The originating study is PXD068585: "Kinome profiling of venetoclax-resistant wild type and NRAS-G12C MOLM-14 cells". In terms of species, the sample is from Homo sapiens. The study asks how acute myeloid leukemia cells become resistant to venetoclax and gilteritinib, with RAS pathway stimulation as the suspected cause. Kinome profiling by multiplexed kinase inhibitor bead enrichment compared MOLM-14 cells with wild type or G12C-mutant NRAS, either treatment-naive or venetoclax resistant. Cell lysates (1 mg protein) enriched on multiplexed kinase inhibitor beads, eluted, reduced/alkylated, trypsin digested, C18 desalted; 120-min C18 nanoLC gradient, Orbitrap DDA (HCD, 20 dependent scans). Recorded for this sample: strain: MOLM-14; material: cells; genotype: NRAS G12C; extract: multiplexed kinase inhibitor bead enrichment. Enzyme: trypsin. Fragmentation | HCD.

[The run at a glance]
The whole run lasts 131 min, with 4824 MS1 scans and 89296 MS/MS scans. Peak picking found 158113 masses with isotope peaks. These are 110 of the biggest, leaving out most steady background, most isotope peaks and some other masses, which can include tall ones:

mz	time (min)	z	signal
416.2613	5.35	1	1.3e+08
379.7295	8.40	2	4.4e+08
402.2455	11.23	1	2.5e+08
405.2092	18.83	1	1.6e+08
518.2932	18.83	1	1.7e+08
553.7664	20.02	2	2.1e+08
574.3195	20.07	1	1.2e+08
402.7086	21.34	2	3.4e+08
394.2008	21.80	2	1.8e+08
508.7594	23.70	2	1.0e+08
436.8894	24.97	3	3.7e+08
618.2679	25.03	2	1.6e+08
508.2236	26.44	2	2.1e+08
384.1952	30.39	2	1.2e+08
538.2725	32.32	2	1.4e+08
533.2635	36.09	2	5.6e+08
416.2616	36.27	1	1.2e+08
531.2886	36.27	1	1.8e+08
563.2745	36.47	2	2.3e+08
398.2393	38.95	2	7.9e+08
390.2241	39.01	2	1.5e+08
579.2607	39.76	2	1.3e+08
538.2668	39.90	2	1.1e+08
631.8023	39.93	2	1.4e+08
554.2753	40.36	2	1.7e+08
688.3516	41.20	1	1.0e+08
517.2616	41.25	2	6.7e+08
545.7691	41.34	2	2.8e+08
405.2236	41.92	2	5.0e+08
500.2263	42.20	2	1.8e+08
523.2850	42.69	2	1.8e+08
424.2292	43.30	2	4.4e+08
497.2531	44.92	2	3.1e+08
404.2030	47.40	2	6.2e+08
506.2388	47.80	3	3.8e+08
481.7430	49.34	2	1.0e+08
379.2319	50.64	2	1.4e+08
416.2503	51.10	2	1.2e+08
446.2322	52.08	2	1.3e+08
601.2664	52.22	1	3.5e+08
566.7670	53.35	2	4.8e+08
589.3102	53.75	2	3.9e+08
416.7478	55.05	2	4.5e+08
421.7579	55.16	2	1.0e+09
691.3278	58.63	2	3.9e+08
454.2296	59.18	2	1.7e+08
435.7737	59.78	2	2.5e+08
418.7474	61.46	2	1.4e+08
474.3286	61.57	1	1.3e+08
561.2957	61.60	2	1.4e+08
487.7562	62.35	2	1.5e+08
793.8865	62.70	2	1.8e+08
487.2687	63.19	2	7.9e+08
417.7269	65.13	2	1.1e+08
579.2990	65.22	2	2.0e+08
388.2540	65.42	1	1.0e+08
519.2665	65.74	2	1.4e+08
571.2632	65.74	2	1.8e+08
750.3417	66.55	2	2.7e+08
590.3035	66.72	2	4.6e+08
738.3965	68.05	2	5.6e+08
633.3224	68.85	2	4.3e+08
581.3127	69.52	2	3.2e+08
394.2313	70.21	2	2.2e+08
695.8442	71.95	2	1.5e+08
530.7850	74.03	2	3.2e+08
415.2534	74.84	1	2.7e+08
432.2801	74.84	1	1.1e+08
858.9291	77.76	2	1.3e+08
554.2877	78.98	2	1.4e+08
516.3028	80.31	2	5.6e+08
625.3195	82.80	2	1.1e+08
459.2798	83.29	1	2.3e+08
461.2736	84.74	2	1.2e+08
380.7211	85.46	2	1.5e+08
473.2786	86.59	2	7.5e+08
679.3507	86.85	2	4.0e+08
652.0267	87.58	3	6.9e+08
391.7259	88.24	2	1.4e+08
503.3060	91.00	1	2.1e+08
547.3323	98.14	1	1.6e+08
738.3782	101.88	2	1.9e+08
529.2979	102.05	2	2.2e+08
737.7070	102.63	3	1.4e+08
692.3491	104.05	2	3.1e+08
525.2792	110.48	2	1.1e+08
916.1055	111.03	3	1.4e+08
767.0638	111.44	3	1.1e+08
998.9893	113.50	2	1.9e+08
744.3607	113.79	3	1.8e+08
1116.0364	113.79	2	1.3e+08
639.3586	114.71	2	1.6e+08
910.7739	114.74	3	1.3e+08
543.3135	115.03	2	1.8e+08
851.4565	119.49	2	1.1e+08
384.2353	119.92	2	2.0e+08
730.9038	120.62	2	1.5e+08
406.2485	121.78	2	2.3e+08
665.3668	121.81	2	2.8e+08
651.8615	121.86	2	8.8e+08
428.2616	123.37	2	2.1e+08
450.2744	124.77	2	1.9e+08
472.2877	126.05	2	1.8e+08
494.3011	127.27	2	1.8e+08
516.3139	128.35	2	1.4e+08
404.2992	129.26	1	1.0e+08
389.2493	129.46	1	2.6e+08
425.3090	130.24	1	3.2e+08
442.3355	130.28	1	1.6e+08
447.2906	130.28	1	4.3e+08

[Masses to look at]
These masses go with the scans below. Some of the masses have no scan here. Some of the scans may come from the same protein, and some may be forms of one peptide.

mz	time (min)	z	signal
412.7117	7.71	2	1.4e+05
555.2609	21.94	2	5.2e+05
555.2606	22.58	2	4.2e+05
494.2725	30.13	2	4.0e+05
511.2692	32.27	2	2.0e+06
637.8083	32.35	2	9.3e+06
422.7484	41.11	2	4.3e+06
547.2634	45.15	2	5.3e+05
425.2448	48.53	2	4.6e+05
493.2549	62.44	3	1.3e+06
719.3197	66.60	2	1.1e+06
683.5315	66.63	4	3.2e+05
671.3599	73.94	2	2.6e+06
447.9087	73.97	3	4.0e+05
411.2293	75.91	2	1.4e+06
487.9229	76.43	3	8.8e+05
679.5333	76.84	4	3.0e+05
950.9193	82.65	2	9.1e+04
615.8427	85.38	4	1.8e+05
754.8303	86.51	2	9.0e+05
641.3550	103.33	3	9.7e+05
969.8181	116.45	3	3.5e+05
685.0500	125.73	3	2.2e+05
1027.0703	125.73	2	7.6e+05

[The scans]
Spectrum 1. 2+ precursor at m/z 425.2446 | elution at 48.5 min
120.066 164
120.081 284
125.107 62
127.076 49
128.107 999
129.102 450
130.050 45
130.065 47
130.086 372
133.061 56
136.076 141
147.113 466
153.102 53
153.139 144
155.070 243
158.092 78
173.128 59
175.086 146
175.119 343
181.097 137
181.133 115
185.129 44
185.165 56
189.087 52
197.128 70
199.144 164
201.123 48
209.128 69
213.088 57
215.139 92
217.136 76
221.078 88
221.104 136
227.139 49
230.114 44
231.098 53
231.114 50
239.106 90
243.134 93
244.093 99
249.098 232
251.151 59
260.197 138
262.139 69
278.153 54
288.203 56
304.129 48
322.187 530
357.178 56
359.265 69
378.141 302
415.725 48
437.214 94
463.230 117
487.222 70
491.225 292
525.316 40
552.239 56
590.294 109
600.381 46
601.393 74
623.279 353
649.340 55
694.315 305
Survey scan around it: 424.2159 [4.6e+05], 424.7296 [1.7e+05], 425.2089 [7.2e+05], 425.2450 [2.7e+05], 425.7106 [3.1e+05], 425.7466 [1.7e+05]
Ions assigned:
* 147.113 = y1
* 260.197 = y2
* 359.265 = y3
* 601.393 = y5
* 249.098 = b2
* 378.141 = b3
* 491.225 = b4
* 590.294 = b5
* 129.102 = y1-H2O
* 130.086 = y1-NH3
* 221.104 = a2
* 463.230 = a4
Leading candidate: [Gln->pyro-Glu]-QHEIVLK
How sure: almost certain
Protein: Nuclear pore complex protein Nup133 (NUP133, Q8WUM0)

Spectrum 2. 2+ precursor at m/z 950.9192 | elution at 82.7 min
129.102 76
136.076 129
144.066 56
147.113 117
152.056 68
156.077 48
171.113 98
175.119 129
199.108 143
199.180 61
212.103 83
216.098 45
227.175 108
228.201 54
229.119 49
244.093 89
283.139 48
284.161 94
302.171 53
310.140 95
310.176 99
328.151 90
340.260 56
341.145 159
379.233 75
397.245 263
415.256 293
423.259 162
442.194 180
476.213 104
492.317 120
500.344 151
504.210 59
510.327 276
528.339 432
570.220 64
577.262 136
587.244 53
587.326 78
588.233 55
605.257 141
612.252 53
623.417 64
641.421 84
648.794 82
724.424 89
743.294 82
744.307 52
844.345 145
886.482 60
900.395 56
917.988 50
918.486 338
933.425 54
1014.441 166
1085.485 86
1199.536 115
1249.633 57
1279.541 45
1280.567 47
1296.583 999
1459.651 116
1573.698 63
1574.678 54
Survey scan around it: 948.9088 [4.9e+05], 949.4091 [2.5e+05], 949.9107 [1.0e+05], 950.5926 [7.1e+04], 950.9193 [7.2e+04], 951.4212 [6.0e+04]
Ions assigned:
* 175.119 = y1
* 612.252 = y4
* 743.294 = y5
* 844.345 = y6
* 1014.441 = y8
* 1085.485 = y9
* 1199.536 = y10
* 1296.583 = y11
* 648.794 = y11²⁺
* 1459.651 = y12
* 1573.698 = y13
* 900.395 = y15²⁺
* 199.108 = b2
* 328.151 = b3
* 442.194 = b4
* 605.257 = b5
* 310.140 = b3-H2O
* 587.244 = b5-H2O
* 588.233 = b5-NH3
* 171.113 = a2
* 577.262 = a5
* 212.103 = int(PN)
* 216.098 = int(EN-CO)
* 244.093 = int(EN)
* 283.139 = int(PNA)
* 341.145 = int(PEN)
* 504.210 = int(PENY)
* 136.076 = Imm-Y
Leading candidate: TPENYPNAGLTMNYC[Carbamidomethyl]R
How sure: almost certain
Protein: Plasminogen (PLG, P00747)

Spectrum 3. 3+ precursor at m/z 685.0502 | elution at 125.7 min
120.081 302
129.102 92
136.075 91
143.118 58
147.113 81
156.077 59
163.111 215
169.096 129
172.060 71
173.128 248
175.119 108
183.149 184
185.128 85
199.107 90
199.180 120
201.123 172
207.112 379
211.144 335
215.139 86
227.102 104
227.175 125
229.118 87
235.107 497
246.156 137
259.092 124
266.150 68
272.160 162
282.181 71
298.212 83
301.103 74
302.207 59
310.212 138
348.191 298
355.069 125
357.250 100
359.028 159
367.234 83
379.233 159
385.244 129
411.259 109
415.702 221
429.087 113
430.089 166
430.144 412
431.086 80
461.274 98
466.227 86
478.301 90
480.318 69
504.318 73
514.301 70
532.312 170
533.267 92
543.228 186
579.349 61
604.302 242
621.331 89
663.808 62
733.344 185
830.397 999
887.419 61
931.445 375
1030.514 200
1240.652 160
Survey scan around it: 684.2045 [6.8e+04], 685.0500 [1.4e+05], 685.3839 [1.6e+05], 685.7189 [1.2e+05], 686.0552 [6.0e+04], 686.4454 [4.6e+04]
Ions assigned:
* 175.119 = y1
* 246.156 = y2
* 533.267 = y5
* 604.302 = y6
* 733.344 = y7
* 830.397 = y8
* 415.702 = y8²⁺
* 931.445 = y9
* 466.227 = y9²⁺
* 1030.514 = y10
* 1240.652 = y12
* 235.107 = b2
* 348.191 = b3
* 461.274 = b4
* 532.312 = b5
* 514.301 = b5-H2O
* 207.112 = a2
* 504.318 = a5
* 169.096 = int(PA)
* 173.128 = int(VT-CO)
* 183.149 = int(LP-CO)
* 185.128 = int(LA)
* 199.107 = int(TP)
* 199.180 = int(LL-CO)
* 201.123 = int(VT)
* 211.144 = int(LP)
* 227.102 = int(PE)
* 227.175 = int(LL)
* 266.150 = int(PAP)
* 282.181 = int(ALP)
* 298.212 = int(LLA)
* 310.212 = int(PLV)
* 379.233 = int(LPAP)
* 411.259 = int(PLVT)
* 478.301 = int(PAPLV)
* 579.349 = int(PAPLVT)
* 120.081 = Imm-F
Leading candidate: SFLLALPAPLVTPEASAEAR
How sure: almost certain
Protein: Phosphatidylinositol 3-kinase regulatory subunit beta (PIK3R2, O00459)

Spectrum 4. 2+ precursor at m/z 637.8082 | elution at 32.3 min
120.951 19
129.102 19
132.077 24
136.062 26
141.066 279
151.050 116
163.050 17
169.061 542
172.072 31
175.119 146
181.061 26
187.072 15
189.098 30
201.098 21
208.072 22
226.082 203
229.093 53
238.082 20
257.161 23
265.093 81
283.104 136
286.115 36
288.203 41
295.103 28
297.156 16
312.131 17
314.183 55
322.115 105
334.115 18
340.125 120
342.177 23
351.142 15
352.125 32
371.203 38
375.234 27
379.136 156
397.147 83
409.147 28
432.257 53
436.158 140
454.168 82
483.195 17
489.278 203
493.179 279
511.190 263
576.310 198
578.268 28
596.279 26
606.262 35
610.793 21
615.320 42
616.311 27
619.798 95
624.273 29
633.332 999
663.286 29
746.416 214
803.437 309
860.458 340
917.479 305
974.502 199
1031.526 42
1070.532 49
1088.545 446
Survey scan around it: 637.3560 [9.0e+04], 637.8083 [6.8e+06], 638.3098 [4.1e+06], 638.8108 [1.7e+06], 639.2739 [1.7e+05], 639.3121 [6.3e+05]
Ions assigned: nothing assigned
Leading candidate: no peptide assigned

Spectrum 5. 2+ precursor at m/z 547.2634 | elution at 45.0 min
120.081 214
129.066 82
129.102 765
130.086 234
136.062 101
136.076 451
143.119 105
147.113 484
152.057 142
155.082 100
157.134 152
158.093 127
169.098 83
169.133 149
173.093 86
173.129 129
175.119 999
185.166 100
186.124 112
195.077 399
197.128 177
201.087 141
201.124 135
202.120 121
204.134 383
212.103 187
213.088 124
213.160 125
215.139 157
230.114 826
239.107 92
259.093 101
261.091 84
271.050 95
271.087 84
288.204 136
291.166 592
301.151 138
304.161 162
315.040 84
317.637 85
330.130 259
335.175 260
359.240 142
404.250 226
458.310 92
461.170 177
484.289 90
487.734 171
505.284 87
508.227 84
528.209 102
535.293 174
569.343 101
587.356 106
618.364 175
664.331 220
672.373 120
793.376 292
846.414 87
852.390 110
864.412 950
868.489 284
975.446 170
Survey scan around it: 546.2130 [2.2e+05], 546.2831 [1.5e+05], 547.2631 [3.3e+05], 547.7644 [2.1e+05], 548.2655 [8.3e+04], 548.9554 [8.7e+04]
Ions assigned:
* 147.113 = y1
* 204.134 = y2
* 291.166 = y3
* 404.250 = y4
* 535.293 = y5
* 664.331 = y6
* 793.376 = y7
* 864.412 = y8
* 230.114 = b2
* 301.151 = b3
* 129.102 = y1-H2O
* 130.086 = y1-NH3
* 186.124 = y2-H2O
* 975.446 = y9-NH3
* 487.734 = y9-H2O²⁺
* 212.103 = b2-H2O
* 213.088 = b2-NH3
* 202.120 = a2
* 330.130 = int(AEE)
* 461.170 = int(AEEM)
Leading candidate: TQAEEMLSGK
How sure: almost certain
Protein: Phosphatidylinositol 3-kinase regulatory subunit beta (PIK3R2, O00459)

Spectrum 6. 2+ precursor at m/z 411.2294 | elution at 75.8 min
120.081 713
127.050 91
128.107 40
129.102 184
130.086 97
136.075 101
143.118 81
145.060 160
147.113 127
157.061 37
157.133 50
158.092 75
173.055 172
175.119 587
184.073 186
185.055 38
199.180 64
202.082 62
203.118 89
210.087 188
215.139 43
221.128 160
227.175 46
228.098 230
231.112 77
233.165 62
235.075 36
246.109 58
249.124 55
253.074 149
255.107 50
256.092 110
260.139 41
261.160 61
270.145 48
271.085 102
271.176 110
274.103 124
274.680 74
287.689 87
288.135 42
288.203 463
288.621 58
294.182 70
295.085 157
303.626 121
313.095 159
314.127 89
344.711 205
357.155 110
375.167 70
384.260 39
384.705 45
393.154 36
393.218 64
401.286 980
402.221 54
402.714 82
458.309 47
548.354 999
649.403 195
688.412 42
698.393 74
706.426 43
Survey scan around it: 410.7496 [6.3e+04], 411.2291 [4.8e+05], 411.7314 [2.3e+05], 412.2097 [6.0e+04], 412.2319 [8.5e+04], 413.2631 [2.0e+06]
Ions assigned:
* 175.119 = y1
* 288.203 = y2
* 401.286 = y3
* 548.354 = y4
* 274.680 = y4²⁺
* 649.403 = y5
* 706.426 = y6
* 173.055 = b2
* 274.103 = b3
* 158.092 = y1-NH3
* 271.176 = y2-NH3
* 384.260 = y3-NH3
* 688.412 = y6-H2O
* 344.711 = y6-H2O²⁺
* 256.092 = b3-H2O
* 145.060 = a2
* 246.109 = a3
* 402.221 = parent-H2O²⁺
* 402.714 = parent-NH3²⁺
* 199.180 = int(LI-CO)
* 221.128 = int(TF-CO)
* 227.175 = int(LI)
* 231.112 = int(TF-H2O)
* 233.165 = int(FL-CO)
* 249.124 = int(TF)
* 261.160 = int(FL)
* 120.081 = Imm-F
Leading candidate: DGTFLIR
How sure: more likely than not
Competing matches: DGTFLLR - less likely
Mass alone cannot separate the I and L versions.
Protein: Phosphatidylinositol 3-kinase regulatory subunit beta (PIK3R2, O00459) (or a close relative)

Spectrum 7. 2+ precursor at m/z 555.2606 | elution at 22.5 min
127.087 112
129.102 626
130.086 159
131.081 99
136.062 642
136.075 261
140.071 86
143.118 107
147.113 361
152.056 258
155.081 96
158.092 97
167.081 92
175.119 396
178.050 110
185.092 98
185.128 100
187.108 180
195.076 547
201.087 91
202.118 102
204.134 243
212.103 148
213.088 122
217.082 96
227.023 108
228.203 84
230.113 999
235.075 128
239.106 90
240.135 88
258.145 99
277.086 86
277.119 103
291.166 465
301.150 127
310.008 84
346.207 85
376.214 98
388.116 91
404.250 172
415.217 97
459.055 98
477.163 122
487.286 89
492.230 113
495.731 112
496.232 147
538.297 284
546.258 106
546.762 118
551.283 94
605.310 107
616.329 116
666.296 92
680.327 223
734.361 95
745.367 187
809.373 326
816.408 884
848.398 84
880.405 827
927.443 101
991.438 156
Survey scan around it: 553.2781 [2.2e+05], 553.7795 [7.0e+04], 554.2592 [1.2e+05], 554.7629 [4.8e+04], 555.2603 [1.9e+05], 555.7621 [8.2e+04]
Compared with scan 5, the neutral mass is about 15.99 Da heavier. Recurring here: that scan's b2, b3, y1, y2, y3 and y4. Moved by the same mass: that scan's y5 to 551.283, y6 to 680.327, y7 to 809.373, y8 to 880.405.
Ions assigned:
* 147.113 = y1
* 204.134 = y2
* 291.166 = y3
* 404.250 = y4
* 551.283 = y5
* 680.327 = y6
* 809.373 = y7
* 880.405 = y8
* 230.113 = b2
* 301.150 = b3
* 129.102 = y1-H2O
* 130.086 = y1-NH3
* 187.108 = y2-NH3
* 487.286 = y5-CH4SO
* 616.329 = y6-CH4SO
* 745.367 = y7-CH4SO
* 816.408 = y8-CH4SO
* 991.438 = y9-NH3
* 495.731 = y9-H2O²⁺
* 212.103 = b2-H2O
* 213.088 = b2-NH3
* 202.118 = a2
* 546.258 = parent-H2O²⁺
* 240.135 = int(LSG-H2O)
* 258.145 = int(LSG)
* 477.163 = int(AEEM[Oxidation])
* 546.762 = parent-H2O²⁺ iso1
Leading candidate: TQAEEM[Oxidation]LSGK
How sure: almost certain
Protein: Phosphatidylinositol 3-kinase regulatory subunit beta (PIK3R2, O00459)

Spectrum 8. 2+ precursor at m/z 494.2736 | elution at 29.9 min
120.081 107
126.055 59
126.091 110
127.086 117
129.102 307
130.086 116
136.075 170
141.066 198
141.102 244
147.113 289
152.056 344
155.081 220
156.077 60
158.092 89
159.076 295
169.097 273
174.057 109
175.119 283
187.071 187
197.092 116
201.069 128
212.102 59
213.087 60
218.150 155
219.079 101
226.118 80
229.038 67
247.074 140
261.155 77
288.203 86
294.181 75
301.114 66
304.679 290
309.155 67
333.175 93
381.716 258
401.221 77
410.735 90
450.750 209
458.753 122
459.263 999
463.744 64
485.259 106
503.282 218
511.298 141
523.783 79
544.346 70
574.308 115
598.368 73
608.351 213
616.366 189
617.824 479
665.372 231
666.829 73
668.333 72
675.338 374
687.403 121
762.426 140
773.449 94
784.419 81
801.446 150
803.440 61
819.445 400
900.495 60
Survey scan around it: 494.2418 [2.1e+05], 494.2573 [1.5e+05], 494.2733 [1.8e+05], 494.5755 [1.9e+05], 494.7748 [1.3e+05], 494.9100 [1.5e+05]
Ions assigned:
* 175.119 = y1
* 511.298 = y5
* 608.351 = y6
* 304.679 = y6²⁺
* 665.372 = y7
* 762.426 = y8
* 381.716 = y8²⁺
* 819.445 = y9
* 458.753 = y10²⁺
* 169.097 = b2
* 226.118 = b3
* 158.092 = y1-NH3
* 141.102 = a2
* 212.102 = int(GPG)
* 309.155 = int(PGPG)
Leading candidate: APGPGPPPAAR
How sure: almost certain
Protein: Phosphatidylinositol 3-kinase regulatory subunit beta (PIK3R2, O00459)

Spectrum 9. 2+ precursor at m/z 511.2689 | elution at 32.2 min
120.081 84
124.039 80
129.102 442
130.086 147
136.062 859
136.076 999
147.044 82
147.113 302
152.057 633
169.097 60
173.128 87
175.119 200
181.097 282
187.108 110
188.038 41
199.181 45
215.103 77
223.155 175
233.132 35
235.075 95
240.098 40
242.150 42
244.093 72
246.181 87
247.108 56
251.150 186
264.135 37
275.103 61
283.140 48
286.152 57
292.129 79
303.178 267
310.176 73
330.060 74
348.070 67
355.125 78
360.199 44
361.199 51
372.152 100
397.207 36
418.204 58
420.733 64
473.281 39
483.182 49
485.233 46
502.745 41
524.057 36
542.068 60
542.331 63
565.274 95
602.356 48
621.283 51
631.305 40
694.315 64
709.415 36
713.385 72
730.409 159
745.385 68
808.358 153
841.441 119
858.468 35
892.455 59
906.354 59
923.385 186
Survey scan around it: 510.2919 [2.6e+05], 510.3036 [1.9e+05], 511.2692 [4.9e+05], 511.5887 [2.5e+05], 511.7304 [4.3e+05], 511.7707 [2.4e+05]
Ions assigned:
* 147.113 = y1
* 246.181 = y2
* 602.356 = y5
* 730.409 = y6
* 858.468 = y7
* 292.129 = b2
* 129.102 = y1-H2O
* 130.086 = y1-NH3
* 713.385 = y6-NH3
* 841.441 = y7-NH3
* 420.733 = y7-H2O²⁺
* 275.103 = b2-NH3
* 264.135 = a2
* 372.152 = int(QQD)
* 485.233 = int(QDQI)
* 136.076 = Imm-Y
Leading candidate: YQQDQIVK
How sure: more likely than not
Competing matches: YQQDQLVK - less likely
Mass alone cannot separate the I and L versions.
Protein: Phosphatidylinositol 3-kinase regulatory subunit beta (PIK3R2, O00459) (or a close relative)
Another precursor seems to contribute: VDNEFDQR, 2+, precursor 511.73. Ions: y1 175.119, b2 215.103, y2 303.178, y3 418.204, y4 565.274, y5 694.315, y6 808.358, y7 923.385

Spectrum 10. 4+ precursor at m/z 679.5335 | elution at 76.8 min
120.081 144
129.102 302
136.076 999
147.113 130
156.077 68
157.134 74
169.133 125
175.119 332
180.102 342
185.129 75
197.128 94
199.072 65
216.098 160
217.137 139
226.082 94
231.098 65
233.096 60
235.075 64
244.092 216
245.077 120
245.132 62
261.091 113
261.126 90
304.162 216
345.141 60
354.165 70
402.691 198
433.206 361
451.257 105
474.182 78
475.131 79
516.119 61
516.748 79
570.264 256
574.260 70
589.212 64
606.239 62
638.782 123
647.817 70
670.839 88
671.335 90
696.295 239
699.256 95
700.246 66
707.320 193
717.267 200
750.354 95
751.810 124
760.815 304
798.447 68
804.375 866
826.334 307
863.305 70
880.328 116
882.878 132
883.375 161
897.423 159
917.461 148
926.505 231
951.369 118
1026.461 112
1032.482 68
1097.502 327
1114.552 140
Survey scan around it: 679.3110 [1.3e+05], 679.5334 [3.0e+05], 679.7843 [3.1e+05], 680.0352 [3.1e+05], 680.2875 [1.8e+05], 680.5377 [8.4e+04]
Ions assigned:
* 175.119 = y1
* 304.162 = y2
* 433.206 = y3
* 570.264 = y4
* 707.320 = y5
* 354.165 = y5²⁺
* 804.375 = y6
* 402.691 = y6²⁺
* 917.461 = y7
* 1032.482 = y8
* 516.748 = y8²⁺
* 574.260 = y9²⁺
* 638.782 = y10²⁺
* 696.295 = y11²⁺
* 760.815 = y12²⁺
* 826.334 = y13²⁺
* 882.878 = y14²⁺
* 244.092 = b2
* 345.141 = b3
* 474.182 = b4
* 589.212 = b5
* 717.267 = b6
* 880.328 = b7
* 951.369 = b8
* 751.810 = y12-H2O²⁺
* 226.082 = b2-H2O
* 699.256 = b6-H2O
* 700.246 = b6-NH3
* 863.305 = b7-NH3
* 216.098 = a2
* 157.134 = int(AL-CO)
* 185.129 = int(AL)
* 217.137 = int(LM-CO)
* 231.098 = int(ET)
* 233.096 = int(ME-CO)
* 245.077 = int(ED)
* 245.132 = int(LM)
* 261.091 = int(ME)
* 475.131 = int(DEDD)
* 136.076 = Imm-Y
* 883.375 = y14²⁺ iso1
Leading candidate: NETEDQYALMEDEDDLPHHEER
How sure: almost certain
Protein: Phosphatidylinositol 3-kinase regulatory subunit beta (PIK3R2, O00459)

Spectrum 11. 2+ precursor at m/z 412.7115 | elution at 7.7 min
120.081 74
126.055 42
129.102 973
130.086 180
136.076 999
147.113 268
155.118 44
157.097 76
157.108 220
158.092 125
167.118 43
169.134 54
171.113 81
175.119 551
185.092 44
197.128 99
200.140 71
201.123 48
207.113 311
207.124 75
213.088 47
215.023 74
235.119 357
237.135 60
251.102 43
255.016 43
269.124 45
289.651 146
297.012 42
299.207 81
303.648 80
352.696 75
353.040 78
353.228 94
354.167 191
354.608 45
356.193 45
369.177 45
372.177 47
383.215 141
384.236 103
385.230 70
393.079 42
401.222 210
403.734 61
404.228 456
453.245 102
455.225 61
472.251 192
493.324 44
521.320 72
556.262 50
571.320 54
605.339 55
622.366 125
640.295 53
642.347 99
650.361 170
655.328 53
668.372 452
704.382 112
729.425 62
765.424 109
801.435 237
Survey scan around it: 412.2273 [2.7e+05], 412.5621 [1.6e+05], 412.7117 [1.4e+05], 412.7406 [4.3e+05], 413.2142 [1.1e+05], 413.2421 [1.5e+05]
Ions assigned:
* 356.193 = y3
* 453.245 = y4
* 235.119 = b2
* 372.177 = b3
* 303.648 = b5²⁺
* 201.123 = y2-H2O
* 354.167 = b3-H2O
* 207.124 = a2
Leading candidate: HPHPHLS
How sure: about even
Protein: Kappa-casein (CSN3, P02668, Bos taurus), a common contaminant, if the peptide is right

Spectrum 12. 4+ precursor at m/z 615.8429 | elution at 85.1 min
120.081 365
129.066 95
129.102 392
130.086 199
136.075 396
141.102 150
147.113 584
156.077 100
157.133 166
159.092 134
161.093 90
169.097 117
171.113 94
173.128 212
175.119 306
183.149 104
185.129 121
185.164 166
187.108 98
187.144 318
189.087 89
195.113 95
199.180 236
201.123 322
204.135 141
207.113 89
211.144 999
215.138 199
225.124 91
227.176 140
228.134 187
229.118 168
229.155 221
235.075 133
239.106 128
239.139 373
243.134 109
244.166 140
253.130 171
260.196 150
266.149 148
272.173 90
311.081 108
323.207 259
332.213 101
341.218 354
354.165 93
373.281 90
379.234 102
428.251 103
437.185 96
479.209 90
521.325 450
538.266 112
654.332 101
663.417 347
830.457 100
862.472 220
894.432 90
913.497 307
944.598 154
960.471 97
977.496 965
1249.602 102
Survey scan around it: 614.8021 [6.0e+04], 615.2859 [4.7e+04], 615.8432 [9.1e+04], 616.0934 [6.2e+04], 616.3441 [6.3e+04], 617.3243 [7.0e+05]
Ions assigned:
* 147.113 = y1
* 244.166 = y2
* 341.218 = y3
* 171.113 = y3²⁺
* 663.417 = y6
* 332.213 = y6²⁺
* 944.598 = y9
* 521.325 = y10²⁺
* 227.176 = b2
* 1249.602 = b10
* 129.102 = y1-H2O
* 130.086 = y1-NH3
* 323.207 = y3-H2O
* 199.180 = a2
* 266.149 = int(APP)
* 379.234 = int(PPAL)
Leading candidate: LLQEHLEEQEVAPPALPPKPPK
How sure: highly likely
Protein: Phosphatidylinositol 3-kinase regulatory subunit beta (PIK3R2, O00459)

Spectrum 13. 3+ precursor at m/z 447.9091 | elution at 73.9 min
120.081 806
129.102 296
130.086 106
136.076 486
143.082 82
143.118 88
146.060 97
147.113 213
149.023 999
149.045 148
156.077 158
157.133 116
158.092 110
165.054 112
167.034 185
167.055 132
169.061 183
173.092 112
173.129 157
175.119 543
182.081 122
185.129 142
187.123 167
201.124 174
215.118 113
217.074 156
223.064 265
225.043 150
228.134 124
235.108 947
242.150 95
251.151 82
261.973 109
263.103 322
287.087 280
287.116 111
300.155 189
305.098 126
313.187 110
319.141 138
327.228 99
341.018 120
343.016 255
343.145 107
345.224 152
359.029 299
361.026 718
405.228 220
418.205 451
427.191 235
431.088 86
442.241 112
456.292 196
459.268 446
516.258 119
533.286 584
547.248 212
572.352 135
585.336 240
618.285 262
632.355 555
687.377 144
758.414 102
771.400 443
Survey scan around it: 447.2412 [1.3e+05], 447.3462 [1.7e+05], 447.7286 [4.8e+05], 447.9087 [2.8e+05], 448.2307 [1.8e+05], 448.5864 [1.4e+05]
Ions assigned:
* 175.119 = y1
* 418.205 = y4
* 547.248 = y5
* 618.285 = y6
* 143.082 = b2
* 158.092 = y1-NH3
Leading candidate: AALQALGVAEGGER
How sure: highly likely
Protein: Phosphatidylinositol 3-kinase regulatory subunit beta (PIK3R2, O00459)

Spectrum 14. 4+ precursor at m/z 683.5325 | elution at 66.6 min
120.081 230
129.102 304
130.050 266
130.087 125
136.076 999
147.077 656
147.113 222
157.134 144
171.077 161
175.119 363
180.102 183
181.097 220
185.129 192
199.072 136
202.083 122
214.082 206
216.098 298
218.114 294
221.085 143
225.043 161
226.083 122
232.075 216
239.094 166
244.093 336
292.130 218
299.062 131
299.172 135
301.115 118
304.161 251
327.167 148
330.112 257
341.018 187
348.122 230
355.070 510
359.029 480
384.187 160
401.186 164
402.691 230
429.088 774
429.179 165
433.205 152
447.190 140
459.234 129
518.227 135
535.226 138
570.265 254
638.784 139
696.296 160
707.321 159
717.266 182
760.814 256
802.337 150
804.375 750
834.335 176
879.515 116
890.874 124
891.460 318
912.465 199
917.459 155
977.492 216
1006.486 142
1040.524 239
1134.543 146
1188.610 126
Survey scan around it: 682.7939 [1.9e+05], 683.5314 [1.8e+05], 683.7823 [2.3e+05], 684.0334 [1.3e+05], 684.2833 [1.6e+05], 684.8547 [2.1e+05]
Against scan 10, this peptide measures about 16.00 Da heavier. Shared peaks include that scan's y4, y5, y6, y6²⁺, y7, y10²⁺, y11²⁺ and y12²⁺. Shifted by that mass, divided by the ion's charge: that scan's y13²⁺ to 834.335, y14²⁺ to 890.874.
Ions assigned:
* 175.119 = y1
* 304.161 = y2
* 433.205 = y3
* 570.265 = y4
* 707.321 = y5
* 804.375 = y6
* 402.691 = y6²⁺
* 917.459 = y7
* 459.234 = y7²⁺
* 638.784 = y10²⁺
* 696.296 = y11²⁺
* 760.814 = y12²⁺
* 834.335 = y13²⁺
* 890.874 = y14²⁺
* 244.093 = b2
* 717.266 = b6
* 802.337 = y13-CH4SO²⁺
* 226.083 = b2-H2O
* 216.098 = a2
* 136.076 = Imm-Y
Leading candidate: NETEDQYALM[Oxidation]EDEDDLPHHEER
How sure: almost certain
Protein: Phosphatidylinositol 3-kinase regulatory subunit beta (PIK3R2, O00459)

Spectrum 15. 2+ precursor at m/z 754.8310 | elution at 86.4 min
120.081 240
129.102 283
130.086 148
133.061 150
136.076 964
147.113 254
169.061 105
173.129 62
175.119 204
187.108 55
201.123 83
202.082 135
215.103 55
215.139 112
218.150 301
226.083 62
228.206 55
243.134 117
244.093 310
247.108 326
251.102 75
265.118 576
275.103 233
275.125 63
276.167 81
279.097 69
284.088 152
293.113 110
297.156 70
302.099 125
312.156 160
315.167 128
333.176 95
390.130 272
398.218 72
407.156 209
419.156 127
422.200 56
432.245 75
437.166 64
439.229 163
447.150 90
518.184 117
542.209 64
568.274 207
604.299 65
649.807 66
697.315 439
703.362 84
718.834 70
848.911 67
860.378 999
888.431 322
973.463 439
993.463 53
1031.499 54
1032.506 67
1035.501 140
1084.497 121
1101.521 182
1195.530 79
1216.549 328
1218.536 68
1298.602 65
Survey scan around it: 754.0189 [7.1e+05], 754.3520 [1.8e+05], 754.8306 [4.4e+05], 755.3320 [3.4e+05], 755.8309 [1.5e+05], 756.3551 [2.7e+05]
Ions assigned:
* 175.119 = y1
* 276.167 = y2
* 439.229 = y3
* 568.274 = y4
* 697.315 = y5
* 860.378 = y6
* 973.463 = y7
* 1101.521 = y8
* 1216.549 = y9
* 293.113 = b2
* 422.200 = y3-NH3
* 1084.497 = y8-NH3
* 275.103 = b2-H2O
* 390.130 = b3-H2O
* 518.184 = b4-H2O
* 265.118 = a2
* 244.093 = int(DQ)
* 251.102 = int(YD-CO)
* 279.097 = int(YD)
* 407.156 = int(YDQ)
* 136.076 = Imm-Y
Leading candidate: EYDQLYEEYTR
How sure: almost certain
Protein: Phosphatidylinositol 3-kinase regulatory subunit beta (PIK3R2, O00459)
Another precursor seems to contribute: NSLC[Carbamidomethyl]FPEDAEISK, 2+, precursor 755.35. Ions: y1 147.113, b2 202.082, b3 315.167, y8 888.431, y9 1035.501, y10 1195.530

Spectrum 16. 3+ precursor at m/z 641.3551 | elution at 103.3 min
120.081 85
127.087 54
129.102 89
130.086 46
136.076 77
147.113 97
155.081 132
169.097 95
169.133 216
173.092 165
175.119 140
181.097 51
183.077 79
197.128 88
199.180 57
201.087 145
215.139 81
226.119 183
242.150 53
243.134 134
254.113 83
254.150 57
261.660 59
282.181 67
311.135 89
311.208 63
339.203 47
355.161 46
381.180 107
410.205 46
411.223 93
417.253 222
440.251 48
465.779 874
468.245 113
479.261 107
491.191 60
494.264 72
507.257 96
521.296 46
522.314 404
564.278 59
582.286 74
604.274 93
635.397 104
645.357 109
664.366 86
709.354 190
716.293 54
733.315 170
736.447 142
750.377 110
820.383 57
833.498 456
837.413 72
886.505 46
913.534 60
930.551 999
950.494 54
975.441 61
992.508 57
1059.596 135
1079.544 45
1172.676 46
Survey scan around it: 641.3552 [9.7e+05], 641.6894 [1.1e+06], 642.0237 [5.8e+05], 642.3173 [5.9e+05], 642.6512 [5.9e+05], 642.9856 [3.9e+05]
Ions assigned:
* 175.119 = y1
* 522.314 = y4
* 261.660 = y4²⁺
* 635.397 = y5
* 736.447 = y6
* 833.498 = y7
* 417.253 = y7²⁺
* 930.551 = y8
* 465.779 = y8²⁺
* 1059.596 = y9
* 1172.676 = y10
* 201.087 = b2
* 582.286 = b7
* 750.377 = b9
* 992.508 = b11
* 521.296 = y9-H2O²⁺
* 183.077 = b2-H2O
* 254.113 = b3-H2O
* 311.135 = b4-H2O
* 507.257 = b6-H2O
* 564.278 = b7-H2O
* 173.092 = a2
* 127.087 = int(GP-CO)
* 155.081 = int(GP)
* 169.097 = int(PA)
* 169.133 = int(PV-CO)
* 197.128 = int(PV)
* 215.139 = int(TL)
* 226.119 = int(AGP)
* 243.134 = int(LE)
* 254.150 = int(GPV)
* 282.181 = int(PAL)
* 339.203 = int(GPAL)
* 411.223 = int(PALE)
Leading candidate: EAAGPVGPALEPPTLPLHR
How sure: almost certain
Protein: Phosphatidylinositol 3-kinase regulatory subunit beta (PIK3R2, O00459)
Another precursor seems to contribute: TM[Oxidation]QNLEIELQSQLSM[Oxidation]K, 3+, precursor 642.32. Ions: y1 147.113, y3 381.180, b4 491.191, y4 494.264, b5 604.274, y6 709.354, b6 733.315, y7 837.413, y8 950.494, b8 975.441, y9 1079.544

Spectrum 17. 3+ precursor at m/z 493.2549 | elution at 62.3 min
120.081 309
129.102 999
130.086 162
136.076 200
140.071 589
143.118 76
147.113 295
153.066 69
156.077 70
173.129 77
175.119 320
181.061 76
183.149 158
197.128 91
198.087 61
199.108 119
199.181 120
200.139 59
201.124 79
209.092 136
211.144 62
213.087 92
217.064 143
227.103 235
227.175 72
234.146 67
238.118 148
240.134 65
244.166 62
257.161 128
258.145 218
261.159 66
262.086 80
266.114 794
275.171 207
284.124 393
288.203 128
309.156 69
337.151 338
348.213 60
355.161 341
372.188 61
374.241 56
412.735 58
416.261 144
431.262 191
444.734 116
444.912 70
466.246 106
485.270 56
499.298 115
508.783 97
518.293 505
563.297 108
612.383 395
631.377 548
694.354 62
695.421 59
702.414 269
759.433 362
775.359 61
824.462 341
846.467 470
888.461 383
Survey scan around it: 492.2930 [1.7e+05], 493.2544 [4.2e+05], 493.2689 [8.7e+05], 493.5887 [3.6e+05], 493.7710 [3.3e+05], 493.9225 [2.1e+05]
Ions assigned:
* 175.119 = y1
* 288.203 = y2
* 416.261 = y3
* 563.297 = y4
* 888.461 = y7
* 444.734 = y7²⁺
* 508.783 = y8²⁺
* 262.086 = b2
* 499.298 = y4-CH4SO
* 612.383 = y5-CH4SO
* 824.462 = y7-CH4SO
* 412.735 = y7-CH4SO²⁺
* 198.087 = b2-CH4SO
Leading candidate: M[Oxidation]NSLKPDLM[Oxidation]QLR
How sure: highly likely
Protein: Phosphatidylinositol 3-kinase regulatory subunit beta (PIK3R2, O00459)

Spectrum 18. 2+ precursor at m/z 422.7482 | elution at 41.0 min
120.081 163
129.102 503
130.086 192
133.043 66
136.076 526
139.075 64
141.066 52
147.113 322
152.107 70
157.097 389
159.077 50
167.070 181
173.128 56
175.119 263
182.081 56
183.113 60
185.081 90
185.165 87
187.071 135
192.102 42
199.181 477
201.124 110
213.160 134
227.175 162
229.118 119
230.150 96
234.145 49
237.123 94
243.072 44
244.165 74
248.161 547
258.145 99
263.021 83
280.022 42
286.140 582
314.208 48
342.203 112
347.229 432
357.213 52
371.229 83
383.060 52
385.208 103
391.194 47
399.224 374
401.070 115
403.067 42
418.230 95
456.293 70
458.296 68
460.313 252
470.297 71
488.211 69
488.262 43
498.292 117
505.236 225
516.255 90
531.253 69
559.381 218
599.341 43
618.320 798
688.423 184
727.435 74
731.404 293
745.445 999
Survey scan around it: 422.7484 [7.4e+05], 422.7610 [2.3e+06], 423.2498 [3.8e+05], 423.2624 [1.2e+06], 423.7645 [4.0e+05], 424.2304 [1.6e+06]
Ions assigned:
* 175.119 = y1
* 391.194 = y3
* 505.236 = y4
* 618.320 = y5
* 731.404 = y6
* 227.175 = b2
* 488.211 = y4-NH3
* 199.181 = a2
Leading candidate: ILLNSER
How sure: highly likely
Protein: Phosphatidylinositol 3-kinase regulatory subunit beta (PIK3R2, O00459) (or a close relative)

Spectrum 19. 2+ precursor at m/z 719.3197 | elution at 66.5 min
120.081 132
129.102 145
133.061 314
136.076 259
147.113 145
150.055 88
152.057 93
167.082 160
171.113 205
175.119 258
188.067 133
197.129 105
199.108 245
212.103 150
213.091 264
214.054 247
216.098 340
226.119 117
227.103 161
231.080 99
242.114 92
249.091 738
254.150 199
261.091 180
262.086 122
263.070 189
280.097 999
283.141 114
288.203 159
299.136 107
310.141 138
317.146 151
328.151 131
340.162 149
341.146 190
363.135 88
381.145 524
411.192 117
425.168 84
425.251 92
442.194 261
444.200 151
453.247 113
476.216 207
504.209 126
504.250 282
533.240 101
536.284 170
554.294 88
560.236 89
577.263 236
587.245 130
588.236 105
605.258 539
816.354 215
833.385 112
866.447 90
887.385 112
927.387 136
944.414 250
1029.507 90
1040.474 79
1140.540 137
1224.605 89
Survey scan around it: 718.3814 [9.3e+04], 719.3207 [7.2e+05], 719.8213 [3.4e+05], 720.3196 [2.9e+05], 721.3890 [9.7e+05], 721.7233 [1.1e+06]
Against scan 2, the neutral mass is about 463.20 Da lighter. The peaks in common include that scan's b2, b3, b4 and b5. Moved by the same mass: scan 2's y5 to 280.097 (y2 here), y6 to 381.145 (y3 here), y11 to 833.385 (y8 here).
Ions assigned:
* 133.061 = y1
* 280.097 = y2
* 381.145 = y3
* 833.385 = y8
* 199.108 = b2
* 328.151 = b3
* 442.194 = b4
* 605.258 = b5
* 816.354 = b7
* 887.385 = b8
* 944.414 = b9
* 216.098 = y2-CH4SO
* 262.086 = y2-H2O
* 263.070 = y2-NH3
* 317.146 = y3-CH4SO
* 363.135 = y3-H2O
* 476.216 = y4-H2O
* 533.240 = y5-H2O
* 310.141 = b3-H2O
* 425.168 = b4-NH3
* 587.245 = b5-H2O
* 588.236 = b5-NH3
* 927.387 = b9-NH3
* 1040.474 = b10-NH3
* 1140.540 = b11-H2O
* 171.113 = a2
* 577.263 = a5
* 212.103 = int(PN)
* 227.103 = int(PE)
* 231.080 = int(TM[Oxidation]-H2O)
* 249.091 = int(TM[Oxidation])
* 283.141 = int(PNA)
* 340.162 = int(PNAG)
* 341.146 = int(PEN)
* 453.247 = int(PNAGL)
* 504.209 = int(PENY)
* 554.294 = int(PNAGLT)
* 136.076 = Imm-Y
Leading candidate: TPENYPNAGLTM[Oxidation]N
How sure: almost certain
Protein: Plasminogen (PLG, P00747)

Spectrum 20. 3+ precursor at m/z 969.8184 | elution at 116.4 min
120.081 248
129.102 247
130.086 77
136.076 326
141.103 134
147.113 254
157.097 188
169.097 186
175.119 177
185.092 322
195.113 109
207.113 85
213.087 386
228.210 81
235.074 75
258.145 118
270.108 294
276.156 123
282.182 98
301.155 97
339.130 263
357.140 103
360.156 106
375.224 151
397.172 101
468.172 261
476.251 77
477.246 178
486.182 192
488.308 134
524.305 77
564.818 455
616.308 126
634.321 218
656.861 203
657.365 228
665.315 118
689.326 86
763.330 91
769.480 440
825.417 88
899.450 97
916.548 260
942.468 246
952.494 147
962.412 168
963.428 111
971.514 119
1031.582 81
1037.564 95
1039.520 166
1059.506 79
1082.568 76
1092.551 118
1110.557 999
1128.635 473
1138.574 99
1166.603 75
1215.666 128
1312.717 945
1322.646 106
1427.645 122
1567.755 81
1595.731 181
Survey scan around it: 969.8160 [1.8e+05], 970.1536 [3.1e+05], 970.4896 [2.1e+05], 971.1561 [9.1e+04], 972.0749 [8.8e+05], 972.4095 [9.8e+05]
Ions assigned:
* 147.113 = y1
* 276.156 = y2
* 375.224 = y3
* 488.308 = y4
* 769.480 = y7
* 916.548 = y8
* 1031.582 = y9
* 1128.635 = y10
* 564.818 = y10²⁺
* 1215.666 = y11
* 1312.717 = y12
* 656.861 = y12²⁺
* 899.450 = y17²⁺
* 169.097 = b2
* 634.321 = b7
* 1039.520 = b12
* 1110.557 = b13
* 1322.646 = b15
* 1595.731 = b18
* 129.102 = y1-H2O
* 130.086 = y1-NH3
* 258.145 = y2-H2O
* 616.308 = b7-H2O
* 1092.551 = b13-H2O
* 141.103 = a2
* 1082.568 = a13
* 157.097 = int(PS-CO)
* 185.092 = int(PS)
* 195.113 = int(PP)
* 213.087 = int(PD)
* 270.108 = int(PDG)
* 282.182 = int(PAL)
* 357.140 = int(PDGS)
* 360.156 = int(PDF)
* 397.172 = int(PSPD)
* 476.251 = int(PPPPS)
* 477.246 = int(PPPGGA)
* 486.182 = int(PDGSE)
* 120.081 = Imm-F
* 657.365 = y12²⁺ iso1
Leading candidate: APPPPSSPPPGGAPDGSEPSPDFPALLVEK
How sure: almost certain
Protein: Phosphatidylinositol 3-kinase regulatory subunit beta (PIK3R2, O00459)

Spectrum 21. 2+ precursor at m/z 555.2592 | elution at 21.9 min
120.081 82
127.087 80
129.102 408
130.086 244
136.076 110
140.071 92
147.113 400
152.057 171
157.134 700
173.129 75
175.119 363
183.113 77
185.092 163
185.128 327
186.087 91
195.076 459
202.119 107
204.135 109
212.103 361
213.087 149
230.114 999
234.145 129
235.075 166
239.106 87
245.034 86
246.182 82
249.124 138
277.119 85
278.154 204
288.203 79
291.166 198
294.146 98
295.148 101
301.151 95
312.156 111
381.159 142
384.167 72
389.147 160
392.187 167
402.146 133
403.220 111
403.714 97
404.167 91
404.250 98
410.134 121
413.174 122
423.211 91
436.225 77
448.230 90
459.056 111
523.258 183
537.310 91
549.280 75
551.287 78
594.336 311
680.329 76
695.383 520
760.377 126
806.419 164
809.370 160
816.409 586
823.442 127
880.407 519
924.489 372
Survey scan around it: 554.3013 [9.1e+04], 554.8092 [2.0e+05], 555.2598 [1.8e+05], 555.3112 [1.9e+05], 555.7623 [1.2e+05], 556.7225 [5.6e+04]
Same precursor as scan 7. Shared peaks include scan 7's y1, y2, y3, y4, y5, y6, y7 and y8.
Ions assigned:
* 147.113 = y1
* 204.135 = y2
* 291.166 = y3
* 404.250 = y4
* 551.287 = y5
* 680.329 = y6
* 809.370 = y7
* 880.407 = y8
* 230.114 = b2
* 301.151 = b3
* 129.102 = y1-H2O
* 130.086 = y1-NH3
* 816.409 = y8-CH4SO
* 212.103 = b2-H2O
* 213.087 = b2-NH3
* 202.119 = a2
* 523.258 = parent-CH4SO²⁺
Leading candidate: TQAEEM[Oxidation]LSGK
How sure: almost certain
Protein: Phosphatidylinositol 3-kinase regulatory subunit beta (PIK3R2, O00459)
Another precursor seems to contribute: ALTQTGGPHVK, 2+, precursor 554.81. Ions: b2 185.128, y2 246.182, y6 594.336, y7 695.383, y8 823.442, y9 924.489

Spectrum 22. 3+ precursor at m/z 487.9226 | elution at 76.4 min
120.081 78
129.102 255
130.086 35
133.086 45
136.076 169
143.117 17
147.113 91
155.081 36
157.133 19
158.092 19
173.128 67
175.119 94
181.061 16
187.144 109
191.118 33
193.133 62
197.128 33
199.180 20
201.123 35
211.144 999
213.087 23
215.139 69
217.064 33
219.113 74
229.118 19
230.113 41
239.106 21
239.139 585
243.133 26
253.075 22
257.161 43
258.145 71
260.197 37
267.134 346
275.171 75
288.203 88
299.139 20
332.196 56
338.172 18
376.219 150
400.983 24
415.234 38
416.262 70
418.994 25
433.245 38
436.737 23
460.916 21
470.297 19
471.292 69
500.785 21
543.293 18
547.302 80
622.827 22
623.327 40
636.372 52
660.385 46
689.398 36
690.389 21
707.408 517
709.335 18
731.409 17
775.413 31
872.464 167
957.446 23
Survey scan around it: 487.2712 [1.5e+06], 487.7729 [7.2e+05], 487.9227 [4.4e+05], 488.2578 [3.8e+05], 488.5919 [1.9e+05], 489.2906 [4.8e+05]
Against scan 17, the neutral mass is about 16.00 Da lighter. Recurring here: scan 17's y1, y2 and y3. Moved by the same mass, divided by the ion's charge: scan 17's y4 to 547.302, y7 to 872.464, y7²⁺ to 436.737, y8²⁺ to 500.785.
Ions assigned:
* 175.119 = y1
* 288.203 = y2
* 416.262 = y3
* 547.302 = y4
* 660.385 = y5
* 775.413 = y6
* 872.464 = y7
* 436.737 = y7²⁺
* 500.785 = y8²⁺
* 158.092 = y1-NH3
Leading candidate: M[Oxidation]NSLKPDLMQLR
How sure: highly likely
Protein: Phosphatidylinositol 3-kinase regulatory subunit beta (PIK3R2, O00459)

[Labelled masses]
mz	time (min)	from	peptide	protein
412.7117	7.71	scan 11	HPHPHLS (only a guess)	CSN3 of Bos taurus, a contaminant, if the peptide is right
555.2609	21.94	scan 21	TQAEEM[Oxidation]LSGK	PIK3R2
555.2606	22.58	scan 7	TQAEEM[Oxidation]LSGK	PIK3R2
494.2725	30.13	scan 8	APGPGPPPAAR	PIK3R2
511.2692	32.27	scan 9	YQQDQIVK (I or L uncertain)	PIK3R2 (or a close relative)
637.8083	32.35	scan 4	unknown	-
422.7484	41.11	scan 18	ILLNSER	PIK3R2 (or a close relative)
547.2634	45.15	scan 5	TQAEEMLSGK	PIK3R2
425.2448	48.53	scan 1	[Gln->pyro-Glu]-QHEIVLK	NUP133
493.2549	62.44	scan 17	M[Oxidation]NSLKPDLM[Oxidation]QLR	PIK3R2
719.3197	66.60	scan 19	TPENYPNAGLTM[Oxidation]N	PLG
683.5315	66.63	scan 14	NETEDQYALM[Oxidation]EDEDDLPHHEER	PIK3R2
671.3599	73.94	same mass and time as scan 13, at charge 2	AALQALGVAEGGER	PIK3R2
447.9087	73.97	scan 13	AALQALGVAEGGER	PIK3R2
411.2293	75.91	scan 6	DGTFLIR (I or L uncertain)	PIK3R2 (or a close relative)
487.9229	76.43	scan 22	M[Oxidation]NSLKPDLMQLR	PIK3R2
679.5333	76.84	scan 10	NETEDQYALMEDEDDLPHHEER	PIK3R2
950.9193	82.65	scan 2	TPENYPNAGLTMNYC[Carbamidomethyl]R	PLG
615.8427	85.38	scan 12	LLQEHLEEQEVAPPALPPKPPK	PIK3R2
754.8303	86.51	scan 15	EYDQLYEEYTR	PIK3R2
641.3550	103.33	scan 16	EAAGPVGPALEPPTLPLHR	PIK3R2
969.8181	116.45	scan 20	APPPPSSPPPGGAPDGSEPSPDFPALLVEK	PIK3R2
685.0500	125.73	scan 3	SFLLALPAPLVTPEASAEAR	PIK3R2
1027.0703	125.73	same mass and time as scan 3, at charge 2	SFLLALPAPLVTPEASAEAR	PIK3R2

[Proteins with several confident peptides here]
- Scans 2 and 19: 2 peptides of Plasminogen (PLG, P00747). These scans cover residues 412-427 of its 810 residues.
- Scans 3, 5, 6, 7, 8, 9, 10, 12, 13, 14, 15, 16, 17, 18, 20, 21 and 22: 13 peptides of Phosphatidylinositol 3-kinase regulatory subunit beta (PIK3R2, O00459). These scans cover residues 36-49, 176-195, 200-218, 257-308, 428-435, 459-469, 521-527, 560-571, 599-620, 630-639, 641-647 and 718-728 of its 728 residues. 3 of the peptides could also come from a close relative.